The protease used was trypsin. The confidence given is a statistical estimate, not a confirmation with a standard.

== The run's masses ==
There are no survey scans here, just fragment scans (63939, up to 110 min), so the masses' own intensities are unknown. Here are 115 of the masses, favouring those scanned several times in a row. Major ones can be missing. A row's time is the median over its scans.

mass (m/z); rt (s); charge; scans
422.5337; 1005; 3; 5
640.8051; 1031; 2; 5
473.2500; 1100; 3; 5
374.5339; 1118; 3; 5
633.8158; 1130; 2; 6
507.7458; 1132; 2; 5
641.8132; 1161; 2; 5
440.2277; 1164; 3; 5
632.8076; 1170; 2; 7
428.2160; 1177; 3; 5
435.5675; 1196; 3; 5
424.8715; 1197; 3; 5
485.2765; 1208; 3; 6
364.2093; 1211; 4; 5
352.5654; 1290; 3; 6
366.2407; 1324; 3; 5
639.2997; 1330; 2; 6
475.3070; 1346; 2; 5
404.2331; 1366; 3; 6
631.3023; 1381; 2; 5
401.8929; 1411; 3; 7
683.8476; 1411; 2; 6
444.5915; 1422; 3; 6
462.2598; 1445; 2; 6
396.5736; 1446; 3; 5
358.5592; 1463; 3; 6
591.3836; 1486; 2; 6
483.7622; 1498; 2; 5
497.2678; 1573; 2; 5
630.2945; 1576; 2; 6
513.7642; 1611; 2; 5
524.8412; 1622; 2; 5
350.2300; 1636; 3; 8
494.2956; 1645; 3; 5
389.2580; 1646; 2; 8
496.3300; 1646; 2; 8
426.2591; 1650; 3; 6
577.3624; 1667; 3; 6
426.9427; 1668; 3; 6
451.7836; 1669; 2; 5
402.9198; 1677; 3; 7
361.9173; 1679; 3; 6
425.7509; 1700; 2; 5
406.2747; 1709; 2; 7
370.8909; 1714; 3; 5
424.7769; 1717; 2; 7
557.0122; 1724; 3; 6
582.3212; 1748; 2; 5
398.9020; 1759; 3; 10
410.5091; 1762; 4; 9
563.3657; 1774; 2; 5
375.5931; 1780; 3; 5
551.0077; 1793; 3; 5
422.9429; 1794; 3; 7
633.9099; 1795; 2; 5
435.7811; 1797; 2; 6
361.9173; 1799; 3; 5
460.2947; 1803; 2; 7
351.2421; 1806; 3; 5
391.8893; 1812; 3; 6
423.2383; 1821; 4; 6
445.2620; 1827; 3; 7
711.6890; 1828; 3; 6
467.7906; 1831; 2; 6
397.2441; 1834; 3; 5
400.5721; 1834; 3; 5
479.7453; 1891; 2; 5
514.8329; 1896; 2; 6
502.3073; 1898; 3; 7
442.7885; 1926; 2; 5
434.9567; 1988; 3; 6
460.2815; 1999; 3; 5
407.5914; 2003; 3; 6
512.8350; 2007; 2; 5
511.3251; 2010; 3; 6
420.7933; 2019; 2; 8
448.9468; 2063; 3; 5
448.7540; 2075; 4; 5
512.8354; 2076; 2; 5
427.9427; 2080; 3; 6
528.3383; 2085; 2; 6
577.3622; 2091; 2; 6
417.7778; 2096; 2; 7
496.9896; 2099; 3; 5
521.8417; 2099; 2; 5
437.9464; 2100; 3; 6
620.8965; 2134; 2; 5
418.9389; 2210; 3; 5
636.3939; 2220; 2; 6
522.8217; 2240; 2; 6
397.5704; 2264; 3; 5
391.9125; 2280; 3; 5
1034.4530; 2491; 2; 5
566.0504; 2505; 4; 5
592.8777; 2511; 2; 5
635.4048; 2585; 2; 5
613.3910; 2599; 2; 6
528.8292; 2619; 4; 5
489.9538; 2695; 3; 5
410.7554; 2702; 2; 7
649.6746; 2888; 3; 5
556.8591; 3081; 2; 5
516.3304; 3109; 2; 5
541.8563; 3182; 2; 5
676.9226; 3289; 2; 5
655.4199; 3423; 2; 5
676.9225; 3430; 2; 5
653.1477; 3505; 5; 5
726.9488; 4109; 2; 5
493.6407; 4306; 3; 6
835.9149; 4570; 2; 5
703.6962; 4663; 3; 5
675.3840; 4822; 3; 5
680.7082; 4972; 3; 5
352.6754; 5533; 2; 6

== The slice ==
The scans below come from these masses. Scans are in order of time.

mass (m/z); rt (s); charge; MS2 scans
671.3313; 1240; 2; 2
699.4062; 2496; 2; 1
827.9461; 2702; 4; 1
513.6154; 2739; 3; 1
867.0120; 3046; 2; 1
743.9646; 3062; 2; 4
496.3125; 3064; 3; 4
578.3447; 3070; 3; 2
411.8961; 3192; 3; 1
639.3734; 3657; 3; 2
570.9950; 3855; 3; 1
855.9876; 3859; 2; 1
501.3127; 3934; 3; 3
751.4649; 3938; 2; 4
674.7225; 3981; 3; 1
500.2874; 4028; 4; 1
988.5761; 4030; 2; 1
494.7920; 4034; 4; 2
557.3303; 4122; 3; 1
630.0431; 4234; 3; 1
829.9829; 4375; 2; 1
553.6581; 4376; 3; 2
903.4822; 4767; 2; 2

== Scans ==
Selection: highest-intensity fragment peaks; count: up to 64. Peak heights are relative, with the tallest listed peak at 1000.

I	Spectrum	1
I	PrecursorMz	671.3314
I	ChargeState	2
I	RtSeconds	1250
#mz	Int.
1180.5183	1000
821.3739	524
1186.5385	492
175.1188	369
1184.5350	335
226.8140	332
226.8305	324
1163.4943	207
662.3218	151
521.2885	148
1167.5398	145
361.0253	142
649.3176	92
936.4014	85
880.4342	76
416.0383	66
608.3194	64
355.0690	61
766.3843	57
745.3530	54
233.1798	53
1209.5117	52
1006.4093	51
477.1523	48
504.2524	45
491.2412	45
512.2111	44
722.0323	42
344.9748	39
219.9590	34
What each peak is:
821.3739  y8
175.1188  y1
662.3218  precursor-H2O 2+
521.2885  b2
1167.5398  b9
936.4014  y9
880.4342  b6
608.3194  b3
766.3843  b5
Putative IDs:
- (+304.21)-TDSTGNTADR (prob. 95%)

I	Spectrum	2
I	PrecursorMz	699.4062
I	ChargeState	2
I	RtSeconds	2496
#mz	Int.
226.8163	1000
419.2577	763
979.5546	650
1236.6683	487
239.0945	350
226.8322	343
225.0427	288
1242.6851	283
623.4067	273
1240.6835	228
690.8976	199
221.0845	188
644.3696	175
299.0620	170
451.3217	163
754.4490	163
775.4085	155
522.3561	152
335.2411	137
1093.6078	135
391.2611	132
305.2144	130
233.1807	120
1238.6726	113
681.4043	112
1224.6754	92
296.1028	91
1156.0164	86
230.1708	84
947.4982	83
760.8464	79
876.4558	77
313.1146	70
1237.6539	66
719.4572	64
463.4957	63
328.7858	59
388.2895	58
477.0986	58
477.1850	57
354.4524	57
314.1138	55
What each peak is:
419.2577  b1
979.5546  y6
623.4067  y3
690.8976  precursor-NH3 2+
644.3696  b3
451.3217  y1
754.4490  y4
775.4085  b4
522.3561  y2
391.2611  a1
305.2144  intact tag
947.4982  b6
876.4558  b5
Putative IDs:
- (+304.21)-NPQMTAK(+304.21) (prob. 99%)

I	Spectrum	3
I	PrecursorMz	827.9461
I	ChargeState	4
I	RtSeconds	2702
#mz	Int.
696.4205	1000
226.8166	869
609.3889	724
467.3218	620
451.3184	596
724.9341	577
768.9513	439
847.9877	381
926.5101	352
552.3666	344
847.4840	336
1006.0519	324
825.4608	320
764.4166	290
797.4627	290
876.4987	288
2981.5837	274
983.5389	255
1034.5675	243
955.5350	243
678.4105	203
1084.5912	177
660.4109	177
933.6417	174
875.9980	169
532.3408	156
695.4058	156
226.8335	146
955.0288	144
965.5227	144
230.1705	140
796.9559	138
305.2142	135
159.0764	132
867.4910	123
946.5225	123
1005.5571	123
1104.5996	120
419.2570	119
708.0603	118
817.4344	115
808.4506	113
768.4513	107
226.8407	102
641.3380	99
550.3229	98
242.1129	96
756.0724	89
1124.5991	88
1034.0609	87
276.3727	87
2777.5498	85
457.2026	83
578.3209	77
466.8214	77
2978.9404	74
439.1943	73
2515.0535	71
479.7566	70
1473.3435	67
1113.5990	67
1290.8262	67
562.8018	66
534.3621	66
What each peak is:
696.4205  y4
609.3889  y3
467.3218  b3 2+
451.3184  y1
724.9341  b8 2+
847.9877  b11 2+ isotope
926.5101  y6
552.3666  y2
847.4840  b11 2+
825.4608  y5
876.4987  b12 2+ isotope
983.5389  y7
955.5350  b14 2+ isotope
678.4105  y4-H2O
1084.5912  y8
660.4109  b7 2+
933.6417  b3
875.9980  b12 2+
955.0288  b14 2+
965.5227  y7-H2O
796.9559  b10 2+
305.2142  intact tag
159.0764  internal GT
867.4910  b12-NH3 2+
946.5225  b14-NH3 2+
1005.5571  b15 2+
1104.5996  b18-NH3 2+
768.4513  b9 2+
641.3380  y11-H2O 2+
1034.0609  b16 2+
534.3621  y2-H2O
Putative IDs:
- (+304.21)-PVK(+304.21)PTSTESGTGTGTGTGTGTESGTK(+304.21) (prob. 99%)

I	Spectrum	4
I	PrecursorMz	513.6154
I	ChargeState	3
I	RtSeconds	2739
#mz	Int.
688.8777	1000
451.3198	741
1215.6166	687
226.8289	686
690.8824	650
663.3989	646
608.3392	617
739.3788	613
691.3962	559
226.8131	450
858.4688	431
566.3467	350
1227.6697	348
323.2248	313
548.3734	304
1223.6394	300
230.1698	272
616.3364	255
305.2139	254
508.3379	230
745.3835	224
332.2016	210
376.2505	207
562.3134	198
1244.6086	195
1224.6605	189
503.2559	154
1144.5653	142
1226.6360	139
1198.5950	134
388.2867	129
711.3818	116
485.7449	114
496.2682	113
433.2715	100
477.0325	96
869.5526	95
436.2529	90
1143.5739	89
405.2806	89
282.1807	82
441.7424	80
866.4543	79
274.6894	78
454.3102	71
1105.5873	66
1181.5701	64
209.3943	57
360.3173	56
What each peak is:
451.3198  y1
663.3989  y3
608.3392  b3
739.3788  b4
566.3467  y2
305.2139  intact tag
332.2016  y3 2+
711.3818  a4
436.2529  b1
Putative IDs:
- (+304.21)-MTAMHPDK(+304.21) (prob. 99%)

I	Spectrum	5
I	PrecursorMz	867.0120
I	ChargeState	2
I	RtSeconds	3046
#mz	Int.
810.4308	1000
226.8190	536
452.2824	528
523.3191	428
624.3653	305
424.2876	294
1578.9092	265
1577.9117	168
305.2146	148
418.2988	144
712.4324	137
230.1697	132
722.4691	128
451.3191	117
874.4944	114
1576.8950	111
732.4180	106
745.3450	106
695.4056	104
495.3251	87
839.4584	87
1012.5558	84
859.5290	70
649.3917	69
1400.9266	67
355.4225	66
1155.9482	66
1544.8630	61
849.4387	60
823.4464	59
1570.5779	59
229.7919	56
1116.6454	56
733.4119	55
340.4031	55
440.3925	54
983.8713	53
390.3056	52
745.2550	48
What each peak is:
305.2146  intact tag
418.2988  b1
722.4691  y4
451.3191  y1
874.4944  b6
732.4180  b4
859.5290  y5
1116.6454  y8
390.3056  a1
Putative IDs:
- (+304.21)-LQADAAHSALK(+304.21) (prob. 90%)

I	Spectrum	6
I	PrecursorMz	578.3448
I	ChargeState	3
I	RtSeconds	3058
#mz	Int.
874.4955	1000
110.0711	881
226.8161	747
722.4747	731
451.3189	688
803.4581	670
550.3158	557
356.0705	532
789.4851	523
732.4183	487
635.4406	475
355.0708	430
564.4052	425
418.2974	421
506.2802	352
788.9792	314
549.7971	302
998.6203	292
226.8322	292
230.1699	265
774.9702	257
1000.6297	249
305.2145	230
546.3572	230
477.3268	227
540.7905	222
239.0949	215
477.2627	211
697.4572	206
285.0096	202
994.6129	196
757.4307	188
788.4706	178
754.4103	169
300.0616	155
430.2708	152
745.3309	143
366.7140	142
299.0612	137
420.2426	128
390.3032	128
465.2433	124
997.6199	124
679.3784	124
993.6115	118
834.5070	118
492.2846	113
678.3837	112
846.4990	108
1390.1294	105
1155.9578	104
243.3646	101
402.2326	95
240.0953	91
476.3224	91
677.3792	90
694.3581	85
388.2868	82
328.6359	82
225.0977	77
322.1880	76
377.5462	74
The same neutral mass as scan 5, at another charge and at about the same time. Shared peaks include scan 5's b1, b4, b6, y1 and y4.
What each peak is:
874.4955  b6
110.0711  Imm-H
722.4747  y4
451.3189  y1
803.4581  b5
732.4183  b4
635.4406  y3
564.4052  y2
418.2974  b1
506.2802  b7 2+
549.7971  b8 2+
305.2145  intact tag
546.3572  b2
540.7905  b8-H2O 2+
430.2708  y5 2+
390.3032  a1
846.4990  a6
225.0977  internal HS
Putative IDs:
- (+304.21)-LQADAAHSALK(+304.21) (prob. 99%)

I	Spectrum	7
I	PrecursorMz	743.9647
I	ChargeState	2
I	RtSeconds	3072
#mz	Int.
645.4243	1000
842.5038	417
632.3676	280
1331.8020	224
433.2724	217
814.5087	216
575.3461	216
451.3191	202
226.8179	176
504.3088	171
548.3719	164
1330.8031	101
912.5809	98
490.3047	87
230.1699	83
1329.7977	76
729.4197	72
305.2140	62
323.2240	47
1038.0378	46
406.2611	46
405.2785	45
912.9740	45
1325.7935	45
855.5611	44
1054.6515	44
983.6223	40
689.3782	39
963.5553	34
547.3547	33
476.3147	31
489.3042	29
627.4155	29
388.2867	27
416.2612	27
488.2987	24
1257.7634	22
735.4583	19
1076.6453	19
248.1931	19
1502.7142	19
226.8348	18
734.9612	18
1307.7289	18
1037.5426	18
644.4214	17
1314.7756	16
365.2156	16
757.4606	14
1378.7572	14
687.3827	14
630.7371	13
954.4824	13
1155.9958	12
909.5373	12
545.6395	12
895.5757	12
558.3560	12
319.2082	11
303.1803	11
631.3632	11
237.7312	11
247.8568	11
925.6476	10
What each peak is:
645.4243  y3
842.5038  b6
632.3676  b4
433.2724  b1
814.5087  a6
575.3461  b3
451.3191  y1
504.3088  b2
548.3719  y2
912.5809  y6
729.4197  b5
305.2140  intact tag
405.2785  a1
855.5611  y5
1054.6515  y8
983.6223  y7
547.3547  a3
476.3147  a2
627.4155  y3-H2O
735.4583  precursor-H2O 2+ isotope
734.9612  precursor-H2O 2+
365.2156  internal GPLP
Putative IDs:
- (+304.21)-QAAGPLPPK(+304.21) (prob. 99%)

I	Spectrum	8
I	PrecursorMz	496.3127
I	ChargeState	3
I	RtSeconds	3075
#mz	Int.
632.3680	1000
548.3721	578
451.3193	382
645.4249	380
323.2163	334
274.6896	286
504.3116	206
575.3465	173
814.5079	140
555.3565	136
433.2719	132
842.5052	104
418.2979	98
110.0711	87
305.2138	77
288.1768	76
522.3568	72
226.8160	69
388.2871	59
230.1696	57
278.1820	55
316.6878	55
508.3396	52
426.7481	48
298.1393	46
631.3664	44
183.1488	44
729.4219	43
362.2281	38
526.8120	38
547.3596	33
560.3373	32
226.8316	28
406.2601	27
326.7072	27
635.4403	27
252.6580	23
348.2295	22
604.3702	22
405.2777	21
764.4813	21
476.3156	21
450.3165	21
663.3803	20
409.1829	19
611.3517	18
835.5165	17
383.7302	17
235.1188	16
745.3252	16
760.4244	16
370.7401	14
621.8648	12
The same neutral mass as scan 7, at another charge and at about the same time. The peaks in common include scan 7's b2, b3, b4, b5, b6, y1, y2 and y3.
What each peak is:
632.3680  b4
548.3721  y2
451.3193  y1
645.4249  y3
323.2163  y3 2+
274.6896  y2 2+
504.3116  b2
575.3465  b3
814.5079  a6
433.2719  b1
842.5052  b6
305.2138  intact tag
729.4219  b5
604.3702  a4
405.2777  a1
476.3156  a2
Putative IDs:
- (+304.21)-QAAGPLPPK(+304.21) (prob. 99%)

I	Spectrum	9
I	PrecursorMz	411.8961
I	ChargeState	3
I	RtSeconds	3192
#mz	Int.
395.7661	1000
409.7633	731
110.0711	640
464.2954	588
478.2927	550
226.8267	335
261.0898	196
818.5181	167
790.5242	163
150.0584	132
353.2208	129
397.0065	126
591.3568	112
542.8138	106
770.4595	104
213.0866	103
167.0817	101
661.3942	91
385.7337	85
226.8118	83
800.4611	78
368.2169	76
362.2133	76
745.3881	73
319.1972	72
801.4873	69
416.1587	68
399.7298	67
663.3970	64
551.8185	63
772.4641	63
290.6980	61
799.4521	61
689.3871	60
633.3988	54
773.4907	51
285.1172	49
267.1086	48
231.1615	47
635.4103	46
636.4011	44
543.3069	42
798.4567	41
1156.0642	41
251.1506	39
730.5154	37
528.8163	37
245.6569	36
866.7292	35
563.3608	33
What each peak is:
409.7633  b4 2+
110.0711  Imm-H
478.2927  b5 2+
261.0898  y2-H2O
818.5181  b4
790.5242  a4
150.0584  y1
353.2208  b3 2+
591.3568  b2-NH3
542.8138  b6 2+
801.4873  b4-NH3
416.1587  y3
267.1086  internal HE
231.1615  b1 2+
251.1506  internal LH
Putative IDs:
- (+304.21)-RFPLHEM (prob. 95%)

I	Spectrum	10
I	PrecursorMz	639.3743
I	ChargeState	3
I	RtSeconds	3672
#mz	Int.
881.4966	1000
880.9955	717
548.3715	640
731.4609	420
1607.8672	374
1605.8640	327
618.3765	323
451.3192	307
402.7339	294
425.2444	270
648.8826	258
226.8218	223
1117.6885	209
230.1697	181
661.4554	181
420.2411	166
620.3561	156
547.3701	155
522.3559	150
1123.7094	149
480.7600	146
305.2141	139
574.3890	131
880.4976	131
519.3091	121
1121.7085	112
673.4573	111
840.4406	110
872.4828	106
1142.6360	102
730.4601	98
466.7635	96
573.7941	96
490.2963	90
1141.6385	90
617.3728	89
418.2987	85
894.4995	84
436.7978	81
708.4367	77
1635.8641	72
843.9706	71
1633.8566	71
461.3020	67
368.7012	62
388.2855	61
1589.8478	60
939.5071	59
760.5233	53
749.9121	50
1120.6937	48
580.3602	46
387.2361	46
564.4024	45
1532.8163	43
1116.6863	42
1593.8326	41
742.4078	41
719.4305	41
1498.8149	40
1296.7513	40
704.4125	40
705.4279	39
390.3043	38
What each peak is:
451.3192  y1
648.8826  y8 2+
620.3561  b3
305.2141  intact tag
840.4406  b5
418.2987  b1
939.5071  b6
749.9121  y10 2+
580.3602  y2
719.4305  y3-NH3
1498.8149  y10
1296.7513  y8
390.3043  a1
Putative IDs:
- (+304.21)-LSDYGVQLREK(+304.21) (prob. 90%)

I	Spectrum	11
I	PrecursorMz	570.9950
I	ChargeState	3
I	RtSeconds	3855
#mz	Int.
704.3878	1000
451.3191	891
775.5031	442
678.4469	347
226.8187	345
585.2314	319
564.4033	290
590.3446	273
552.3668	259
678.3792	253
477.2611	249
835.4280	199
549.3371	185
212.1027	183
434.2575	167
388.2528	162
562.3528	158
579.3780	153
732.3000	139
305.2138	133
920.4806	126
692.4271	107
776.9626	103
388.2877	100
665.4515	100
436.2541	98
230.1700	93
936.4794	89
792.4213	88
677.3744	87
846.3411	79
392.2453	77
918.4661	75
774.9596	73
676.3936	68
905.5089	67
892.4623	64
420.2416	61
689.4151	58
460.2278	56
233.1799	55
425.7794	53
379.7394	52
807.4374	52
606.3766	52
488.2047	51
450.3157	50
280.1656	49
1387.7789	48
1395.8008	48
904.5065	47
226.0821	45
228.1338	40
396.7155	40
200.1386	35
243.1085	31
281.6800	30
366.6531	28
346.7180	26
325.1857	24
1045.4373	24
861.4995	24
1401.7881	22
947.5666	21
What each peak is:
704.3878  b4
451.3191  y1
775.5031  y4
678.4469  y3
564.4033  y2
590.3446  b3
477.2611  b2
835.4280  b5
212.1027  internal PN
388.2528  y4 2+
562.3528  a3
305.2138  intact tag
936.4794  b6
392.2453  a1
918.4661  b6-H2O
676.3936  a4
420.2416  b1
379.7394  y4-NH3 2+
807.4374  a5
228.1338  internal LN
200.1386  internal LN-CO
325.1857  internal PNI
Putative IDs:
- (+304.21)-DGLNMTPNIK(+304.21) (prob. 99%)

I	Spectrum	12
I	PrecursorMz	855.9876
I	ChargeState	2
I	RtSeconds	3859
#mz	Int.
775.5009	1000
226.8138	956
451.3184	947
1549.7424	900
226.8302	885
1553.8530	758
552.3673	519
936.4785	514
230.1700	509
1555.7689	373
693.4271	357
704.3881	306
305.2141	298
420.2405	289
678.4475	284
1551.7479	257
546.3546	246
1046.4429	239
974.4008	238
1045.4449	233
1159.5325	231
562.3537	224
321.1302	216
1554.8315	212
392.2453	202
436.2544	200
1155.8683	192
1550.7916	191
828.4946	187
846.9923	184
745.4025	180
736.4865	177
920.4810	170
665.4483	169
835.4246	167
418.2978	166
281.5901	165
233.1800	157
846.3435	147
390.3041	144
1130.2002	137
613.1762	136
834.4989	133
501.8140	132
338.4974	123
The same neutral mass as scan 11, at another charge and at about the same time. The peaks in common include that scan's b1, b4, b5, b6, y1, y3 and y4.
What each peak is:
775.5009  y4
451.3184  y1
936.4785  b6
704.3881  b4
305.2141  intact tag
420.2405  b1
678.4475  y3
562.3537  a3
392.2453  a1
846.9923  precursor-H2O 2+
835.4246  b5
Putative IDs:
- (+304.21)-DGLNMTPNIK(+304.21) (prob. 99%)

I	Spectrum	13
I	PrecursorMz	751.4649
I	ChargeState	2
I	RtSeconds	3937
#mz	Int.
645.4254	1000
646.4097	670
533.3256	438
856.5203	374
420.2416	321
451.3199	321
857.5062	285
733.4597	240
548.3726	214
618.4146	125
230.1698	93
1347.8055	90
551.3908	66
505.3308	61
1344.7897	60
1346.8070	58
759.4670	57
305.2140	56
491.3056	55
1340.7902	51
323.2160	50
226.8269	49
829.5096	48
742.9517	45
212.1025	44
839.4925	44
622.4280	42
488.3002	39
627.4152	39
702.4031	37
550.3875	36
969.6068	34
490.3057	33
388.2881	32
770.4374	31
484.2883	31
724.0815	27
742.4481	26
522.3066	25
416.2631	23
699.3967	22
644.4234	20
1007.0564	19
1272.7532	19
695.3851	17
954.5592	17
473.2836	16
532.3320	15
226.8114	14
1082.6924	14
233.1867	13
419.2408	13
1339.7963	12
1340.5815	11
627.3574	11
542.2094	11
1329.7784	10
What each peak is:
645.4254  y3
646.4097  b3
533.3256  b2
856.5203  y5
420.2416  b1
451.3199  y1
857.5062  b5
548.3726  y2
618.4146  a3
505.3308  a2
759.4670  y4
305.2140  intact tag
829.5096  a5
742.9517  precursor-NH3 2+
212.1025  internal PN
839.4925  b5-H2O
627.4152  y3-H2O
969.6068  y6
954.5592  b6
1082.6924  y7
Putative IDs:
- (+304.21)-DLLPNPPK(+304.21) (prob. 99%)

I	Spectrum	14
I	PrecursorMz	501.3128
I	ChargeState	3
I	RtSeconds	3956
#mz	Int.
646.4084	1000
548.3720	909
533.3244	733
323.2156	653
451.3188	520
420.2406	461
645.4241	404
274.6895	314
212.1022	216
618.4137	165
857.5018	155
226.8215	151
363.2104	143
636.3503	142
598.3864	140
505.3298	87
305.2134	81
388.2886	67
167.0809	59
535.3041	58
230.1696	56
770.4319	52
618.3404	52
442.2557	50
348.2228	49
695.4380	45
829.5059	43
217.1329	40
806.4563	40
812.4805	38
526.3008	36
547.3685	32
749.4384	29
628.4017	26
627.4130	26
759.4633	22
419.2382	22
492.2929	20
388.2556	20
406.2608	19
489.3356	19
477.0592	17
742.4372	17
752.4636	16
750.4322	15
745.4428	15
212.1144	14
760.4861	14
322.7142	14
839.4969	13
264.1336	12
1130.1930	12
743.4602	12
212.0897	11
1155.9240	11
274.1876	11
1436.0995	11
The same neutral mass as scan 13, in a different charge state and at about the same time. Shared peaks include scan 13's b1, b2, b3, b5, y1, y2, y3 and y4.
What each peak is:
646.4084  b3
548.3720  y2
533.3244  b2
323.2156  y3 2+
451.3188  y1
420.2406  b1
645.4241  y3
274.6895  y2 2+
212.1022  internal PN
618.4137  a3
857.5018  b5
505.3298  a2
305.2134  intact tag
829.5059  a5
628.4017  b3-H2O
627.4130  y3-H2O
759.4633  y4
742.4372  y4-NH3
839.4969  b5-H2O
743.4602  b4
Putative IDs:
- (+304.21)-DLLPNPPK(+304.21) (prob. 99%)

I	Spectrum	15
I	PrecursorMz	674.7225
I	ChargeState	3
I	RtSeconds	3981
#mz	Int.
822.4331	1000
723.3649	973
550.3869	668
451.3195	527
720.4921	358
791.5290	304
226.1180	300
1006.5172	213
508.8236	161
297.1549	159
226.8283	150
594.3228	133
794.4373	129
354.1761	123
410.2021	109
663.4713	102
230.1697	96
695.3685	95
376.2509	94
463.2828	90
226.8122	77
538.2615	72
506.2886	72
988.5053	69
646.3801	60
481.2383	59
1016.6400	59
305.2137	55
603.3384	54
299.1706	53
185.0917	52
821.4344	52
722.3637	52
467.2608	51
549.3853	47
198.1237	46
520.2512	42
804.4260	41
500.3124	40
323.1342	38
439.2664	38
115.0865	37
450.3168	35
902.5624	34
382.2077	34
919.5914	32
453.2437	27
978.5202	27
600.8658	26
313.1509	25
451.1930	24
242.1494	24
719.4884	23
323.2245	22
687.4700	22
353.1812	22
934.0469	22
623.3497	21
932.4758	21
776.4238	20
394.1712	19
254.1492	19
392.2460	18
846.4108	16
What each peak is:
822.4331  b5
723.3649  b4
550.3869  y2
451.3195  y1
720.4921  y4
791.5290  y5
226.1180  internal PQ
1006.5172  b7
508.8236  y7 2+
297.1549  internal PQA
594.3228  b3
794.4373  a5
354.1761  internal PQAG
410.2021  internal PSPQ
663.4713  y3
695.3685  a4
376.2509  b1
463.2828  b2
538.2615  internal PSPQAG
988.5053  b7-H2O
481.2383  internal PSPQA
1016.6400  y7
305.2137  intact tag
185.0917  internal PS
467.2608  internal PQAGI
198.1237  internal PQ-CO
804.4260  b5-H2O
500.3124  y7-NH3 2+
902.5624  y6-NH3
919.5914  y6
978.5202  a7
600.8658  y9 2+
313.1509  internal SPQ
242.1494  internal AGI
Putative IDs:
- (+304.21)-ASMEVPSPQAGIVK(+304.21) (prob. 99%)

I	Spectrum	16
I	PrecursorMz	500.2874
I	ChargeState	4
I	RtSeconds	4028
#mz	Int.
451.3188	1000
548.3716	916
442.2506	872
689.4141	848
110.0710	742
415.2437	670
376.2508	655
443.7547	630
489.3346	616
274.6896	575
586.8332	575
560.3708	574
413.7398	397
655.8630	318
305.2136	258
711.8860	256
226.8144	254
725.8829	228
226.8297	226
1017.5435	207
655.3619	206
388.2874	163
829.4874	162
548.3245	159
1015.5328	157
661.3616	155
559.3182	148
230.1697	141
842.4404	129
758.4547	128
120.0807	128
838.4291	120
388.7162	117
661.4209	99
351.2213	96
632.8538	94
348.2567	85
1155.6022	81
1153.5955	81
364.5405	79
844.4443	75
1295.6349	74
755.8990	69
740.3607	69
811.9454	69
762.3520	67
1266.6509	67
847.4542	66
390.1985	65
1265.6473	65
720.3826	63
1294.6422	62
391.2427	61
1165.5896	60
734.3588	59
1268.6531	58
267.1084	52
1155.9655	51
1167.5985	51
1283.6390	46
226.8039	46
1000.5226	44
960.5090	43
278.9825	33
What each peak is: no ion series assigned
Putative IDs: no peptide assigned

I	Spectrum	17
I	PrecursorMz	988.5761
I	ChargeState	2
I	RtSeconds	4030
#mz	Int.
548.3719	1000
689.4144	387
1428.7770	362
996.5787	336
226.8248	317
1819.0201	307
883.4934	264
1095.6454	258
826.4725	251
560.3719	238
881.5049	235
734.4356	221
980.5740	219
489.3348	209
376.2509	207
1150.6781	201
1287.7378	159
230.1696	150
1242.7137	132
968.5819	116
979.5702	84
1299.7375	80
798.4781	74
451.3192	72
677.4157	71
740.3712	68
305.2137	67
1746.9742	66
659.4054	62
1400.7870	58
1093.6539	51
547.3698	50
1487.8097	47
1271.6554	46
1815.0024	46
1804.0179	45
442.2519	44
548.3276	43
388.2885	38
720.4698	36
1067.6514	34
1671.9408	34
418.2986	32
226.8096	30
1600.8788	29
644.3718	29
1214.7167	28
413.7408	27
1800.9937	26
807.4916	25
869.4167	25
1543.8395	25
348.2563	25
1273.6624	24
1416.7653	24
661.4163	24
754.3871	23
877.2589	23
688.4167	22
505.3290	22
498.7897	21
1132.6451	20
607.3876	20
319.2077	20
What each peak is:
548.3719  y2
689.4144  b4
1428.7770  b11
996.5787  b7
883.4934  b6
1095.6454  b8
826.4725  b5
560.3719  b3
881.5049  y5
734.4356  y4
980.5740  y6
489.3348  b2
376.2509  b1
1150.6781  y8
1287.7378  y9
1242.7137  b9
968.5819  a7
979.5702  precursor-H2O 2+
1299.7375  b10
798.4781  a5
451.3192  y1
677.4157  y3
305.2137  intact tag
659.4054  y3-H2O
1400.7870  a11
1093.6539  y7
1487.8097  y11
442.2519  b6 2+
548.3276  b8 2+
1067.6514  a8
644.3718  y9 2+
1214.7167  a9
348.2563  a1
661.4163  a4
498.7897  b7 2+
Putative IDs:
- (+304.21)-ALAEHGIVFGEPK(+304.21) (prob. 99%)

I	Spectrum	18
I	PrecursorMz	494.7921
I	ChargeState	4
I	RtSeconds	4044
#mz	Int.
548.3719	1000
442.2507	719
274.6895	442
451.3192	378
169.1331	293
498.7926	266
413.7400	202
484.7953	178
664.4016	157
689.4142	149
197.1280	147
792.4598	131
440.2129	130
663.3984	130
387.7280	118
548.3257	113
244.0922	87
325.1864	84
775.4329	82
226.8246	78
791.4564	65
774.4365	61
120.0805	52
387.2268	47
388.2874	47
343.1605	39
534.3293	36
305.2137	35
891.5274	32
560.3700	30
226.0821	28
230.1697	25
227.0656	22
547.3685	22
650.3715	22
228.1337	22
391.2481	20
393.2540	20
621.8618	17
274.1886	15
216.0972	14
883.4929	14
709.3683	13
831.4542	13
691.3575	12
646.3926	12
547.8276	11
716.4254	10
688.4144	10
Same neutral mass as scan 17, in a different charge state and at about the same time. Recurring here: that scan's b3, b4, b6, b6 2+, b7 2+, b8 2+, y1 and y2.
What each peak is:
548.3719  y2
442.2507  b6 2+
274.6895  y2 2+
451.3192  y1
498.7926  b7 2+
413.7400  b5 2+
689.4142  b4
548.3257  b8 2+
120.0805  Imm-F
305.2137  intact tag
560.3700  b3
650.3715  b10 2+
621.8618  b9 2+
883.4929  b6
716.4254  y4-H2O
Putative IDs:
- (+304.21)-ALAEHGIVFGEPK(+304.21) (prob. 99%)

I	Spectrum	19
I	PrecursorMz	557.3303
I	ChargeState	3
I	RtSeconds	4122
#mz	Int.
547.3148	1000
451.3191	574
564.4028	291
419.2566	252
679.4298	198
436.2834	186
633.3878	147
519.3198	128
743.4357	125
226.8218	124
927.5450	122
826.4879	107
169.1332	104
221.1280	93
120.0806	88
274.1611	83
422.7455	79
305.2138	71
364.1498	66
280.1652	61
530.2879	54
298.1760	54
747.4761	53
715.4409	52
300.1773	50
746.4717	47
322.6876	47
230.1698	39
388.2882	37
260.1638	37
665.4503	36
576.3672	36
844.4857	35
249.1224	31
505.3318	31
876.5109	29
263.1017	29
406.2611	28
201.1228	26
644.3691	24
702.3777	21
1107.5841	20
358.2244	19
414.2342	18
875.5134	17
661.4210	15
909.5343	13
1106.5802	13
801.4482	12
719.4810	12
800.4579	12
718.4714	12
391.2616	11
What each peak is:
547.3148  b2
451.3191  y1
564.4028  y2
419.2566  b1
679.4298  y3
519.3198  a2
743.4357  b4
927.5450  y5
221.1280  internal TF-CO
120.0806  Imm-F
305.2138  intact tag
364.1498  internal TFD
280.1652  internal PVT-H2O
530.2879  b2-NH3
298.1760  internal PVT
715.4409  a4
844.4857  b5
249.1224  internal TF
263.1017  internal FD
201.1228  internal VT
644.3691  b3
661.4210  y3-H2O
909.5343  y5-H2O
1106.5802  b7
391.2616  a1
Putative IDs:
- (+304.21)-NQPVTFDLK(+304.21) (prob. 99%)
Further peaks fit a co-eluting peptide: (+304.21)-TVAGLEQTLK(+304.21)/3 at m/z 556.68, with b2 505.3318, b3 576.3672, b4 633.3878, y3 665.4503, b5 746.4717, b6 875.5134

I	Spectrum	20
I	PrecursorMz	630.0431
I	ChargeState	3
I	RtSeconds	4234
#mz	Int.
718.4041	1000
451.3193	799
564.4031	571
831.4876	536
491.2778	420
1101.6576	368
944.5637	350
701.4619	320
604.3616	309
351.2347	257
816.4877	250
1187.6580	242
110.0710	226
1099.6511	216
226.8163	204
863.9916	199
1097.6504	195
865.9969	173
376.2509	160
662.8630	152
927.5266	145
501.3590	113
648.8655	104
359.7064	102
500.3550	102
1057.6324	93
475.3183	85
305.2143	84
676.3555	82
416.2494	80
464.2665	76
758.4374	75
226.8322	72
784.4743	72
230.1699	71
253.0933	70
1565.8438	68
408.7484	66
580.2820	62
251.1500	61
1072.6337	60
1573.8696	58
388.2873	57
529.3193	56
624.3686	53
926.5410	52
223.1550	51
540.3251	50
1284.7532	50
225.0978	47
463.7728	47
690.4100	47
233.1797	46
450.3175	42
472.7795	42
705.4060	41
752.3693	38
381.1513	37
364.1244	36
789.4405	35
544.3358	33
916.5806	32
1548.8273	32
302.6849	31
What each peak is:
718.4041  b4
451.3193  y1
564.4031  y2
831.4876  b5
491.2778  b2
944.5637  b6
701.4619  y3
604.3616  b3
351.2347  y3 2+
816.4877  y4
1187.6580  b8
110.0710  Imm-H
376.2509  b1
662.8630  b9 2+
927.5266  y5-NH3
1057.6324  y6
305.2143  intact tag
464.2665  y5-NH3 2+
253.0933  internal DH
408.7484  y4 2+
251.1500  internal HL
1072.6337  b7
529.3193  y6 2+
624.3686  precursor-NH3 3+
926.5410  y5-H2O
223.1550  internal HL-CO
1284.7532  y8
225.0978  internal DH-CO
463.7728  y5-H2O 2+
690.4100  a4
472.7795  y5 2+
381.1513  internal QDH
916.5806  a6
Putative IDs:
- (+304.21)-ADINLLQDHLK(+304.21) (prob. 99%)

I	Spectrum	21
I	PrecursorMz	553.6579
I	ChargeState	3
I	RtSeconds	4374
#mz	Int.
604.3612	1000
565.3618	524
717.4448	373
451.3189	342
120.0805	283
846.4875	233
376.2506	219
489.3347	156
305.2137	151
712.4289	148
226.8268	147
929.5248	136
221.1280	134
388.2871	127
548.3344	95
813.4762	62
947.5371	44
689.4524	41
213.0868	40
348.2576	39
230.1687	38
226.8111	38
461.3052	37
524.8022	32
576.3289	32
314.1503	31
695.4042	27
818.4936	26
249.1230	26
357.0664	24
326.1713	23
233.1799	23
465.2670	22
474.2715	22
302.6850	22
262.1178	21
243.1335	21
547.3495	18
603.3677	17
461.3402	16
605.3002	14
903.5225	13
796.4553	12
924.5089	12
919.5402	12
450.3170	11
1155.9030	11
What each peak is:
604.3612  b3
565.3618  y2
717.4448  b4
451.3189  y1
120.0805  Imm-F
846.4875  b5
376.2506  b1
489.3347  b2
305.2137  intact tag
712.4289  y3
929.5248  b6-H2O
221.1280  internal TF-CO
548.3344  y2-NH3
813.4762  y4
947.5371  b6
689.4524  a4
348.2576  a1
695.4042  y3-NH3
818.4936  a5
249.1230  internal TF
262.1178  internal FN
243.1335  internal LE
547.3495  y2-H2O
461.3402  a2
796.4553  y4-NH3
924.5089  y5-H2O
919.5402  a6
Putative IDs:
- (+304.21)-AIDLETFNK(+304.21) (prob. 99%)

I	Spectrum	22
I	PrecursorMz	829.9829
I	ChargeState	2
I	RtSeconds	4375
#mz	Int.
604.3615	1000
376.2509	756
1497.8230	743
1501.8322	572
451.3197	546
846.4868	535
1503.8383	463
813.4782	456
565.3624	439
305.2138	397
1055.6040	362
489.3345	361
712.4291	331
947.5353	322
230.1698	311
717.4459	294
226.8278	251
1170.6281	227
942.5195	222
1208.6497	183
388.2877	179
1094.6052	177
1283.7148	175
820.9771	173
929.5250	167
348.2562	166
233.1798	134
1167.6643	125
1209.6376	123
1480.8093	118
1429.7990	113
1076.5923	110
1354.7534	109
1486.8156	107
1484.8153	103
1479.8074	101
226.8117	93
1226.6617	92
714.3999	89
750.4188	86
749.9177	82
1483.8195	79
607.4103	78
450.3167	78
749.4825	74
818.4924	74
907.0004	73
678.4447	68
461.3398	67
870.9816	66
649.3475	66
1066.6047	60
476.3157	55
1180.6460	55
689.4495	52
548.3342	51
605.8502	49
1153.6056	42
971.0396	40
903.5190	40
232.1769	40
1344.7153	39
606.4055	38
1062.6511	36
The same neutral mass as scan 21, at another charge and at about the same time. Recurring here: that scan's b3, b4, b5, b6, y1, y2, y3 and y4.
What each peak is:
604.3615  b3
376.2509  b1
451.3197  y1
846.4868  b5
813.4782  y4
565.3624  y2
305.2138  intact tag
1055.6040  y6
489.3345  b2
712.4291  y3
947.5353  b6
717.4459  b4
1170.6281  y7
942.5195  y5
1208.6497  b8
1094.6052  b7
1283.7148  y8
820.9771  precursor-H2O 2+
929.5250  b6-H2O
348.2562  a1
1076.5923  b7-H2O
818.4924  a5
461.3398  a2
1066.6047  a7
1180.6460  a8
689.4495  a4
548.3342  y2-NH3
1153.6056  y7-NH3
Putative IDs:
- (+304.21)-AIDLETFNK(+304.21) (prob. 99%)

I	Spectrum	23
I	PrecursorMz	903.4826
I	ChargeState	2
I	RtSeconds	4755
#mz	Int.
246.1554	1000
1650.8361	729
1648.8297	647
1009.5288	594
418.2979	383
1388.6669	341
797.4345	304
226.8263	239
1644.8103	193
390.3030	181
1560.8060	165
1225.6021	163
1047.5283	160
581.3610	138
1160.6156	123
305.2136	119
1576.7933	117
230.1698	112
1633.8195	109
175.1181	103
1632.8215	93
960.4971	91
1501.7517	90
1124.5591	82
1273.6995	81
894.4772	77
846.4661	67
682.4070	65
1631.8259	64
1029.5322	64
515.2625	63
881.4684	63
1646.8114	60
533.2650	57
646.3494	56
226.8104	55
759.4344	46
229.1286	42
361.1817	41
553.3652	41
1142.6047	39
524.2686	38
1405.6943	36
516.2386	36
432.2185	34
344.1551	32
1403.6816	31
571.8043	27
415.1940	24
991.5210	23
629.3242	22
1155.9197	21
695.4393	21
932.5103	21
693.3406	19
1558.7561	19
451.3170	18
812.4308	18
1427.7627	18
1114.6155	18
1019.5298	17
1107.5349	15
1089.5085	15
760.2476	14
What each peak is:
246.1554  y2
1009.5288  y9
418.2979  b1
1388.6669  y12
797.4345  b4
390.3030  a1
1560.8060  b11
1225.6021  y11
1047.5283  b6
581.3610  b2
1160.6156  b7
305.2136  intact tag
175.1181  y1
960.4971  b5
1124.5591  y10
1273.6995  b8
894.4772  precursor-H2O 2+
846.4661  y8
682.4070  b3
533.2650  y5
646.3494  y6
759.4344  y7
229.1286  y2-NH3
361.1817  y3
553.3652  a2
1142.6047  b7-H2O
516.2386  y5-NH3
432.2185  y4
344.1551  y3-NH3
415.1940  y4-NH3
991.5210  y9-H2O
629.3242  y6-NH3
1427.7627  b10-H2O
1019.5298  a6
1107.5349  y10-NH3
Putative IDs:
- (+304.21)-LYTDYSLLTADAR (prob. 99%)

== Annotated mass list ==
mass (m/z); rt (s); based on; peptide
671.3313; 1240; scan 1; (+304.21)-TDSTGNTADR
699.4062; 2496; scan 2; (+304.21)-NPQMTAK(+304.21)
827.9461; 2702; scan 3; (+304.21)-PVK(+304.21)PTSTESGTGTGTGTGTGTESGTK(+304.21)
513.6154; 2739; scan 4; (+304.21)-MTAMHPDK(+304.21)
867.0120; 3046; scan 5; (+304.21)-LQADAAHSALK(+304.21)
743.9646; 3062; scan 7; (+304.21)-QAAGPLPPK(+304.21)
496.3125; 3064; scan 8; (+304.21)-QAAGPLPPK(+304.21)
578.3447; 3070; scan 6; (+304.21)-LQADAAHSALK(+304.21)
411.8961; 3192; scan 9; (+304.21)-RFPLHEM
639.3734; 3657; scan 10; (+304.21)-LSDYGVQLREK(+304.21)
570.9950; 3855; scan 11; (+304.21)-DGLNMTPNIK(+304.21)
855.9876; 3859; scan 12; (+304.21)-DGLNMTPNIK(+304.21)
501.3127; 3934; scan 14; (+304.21)-DLLPNPPK(+304.21)
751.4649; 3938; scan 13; (+304.21)-DLLPNPPK(+304.21)
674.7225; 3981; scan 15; (+304.21)-ASMEVPSPQAGIVK(+304.21)
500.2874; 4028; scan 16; unassigned
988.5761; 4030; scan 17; (+304.21)-ALAEHGIVFGEPK(+304.21)
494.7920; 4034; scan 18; (+304.21)-ALAEHGIVFGEPK(+304.21)
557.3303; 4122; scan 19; (+304.21)-NQPVTFDLK(+304.21)
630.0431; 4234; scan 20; (+304.21)-ADINLLQDHLK(+304.21)
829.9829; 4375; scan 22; (+304.21)-AIDLETFNK(+304.21)
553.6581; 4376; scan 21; (+304.21)-AIDLETFNK(+304.21)
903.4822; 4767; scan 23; (+304.21)-LYTDYSLLTADAR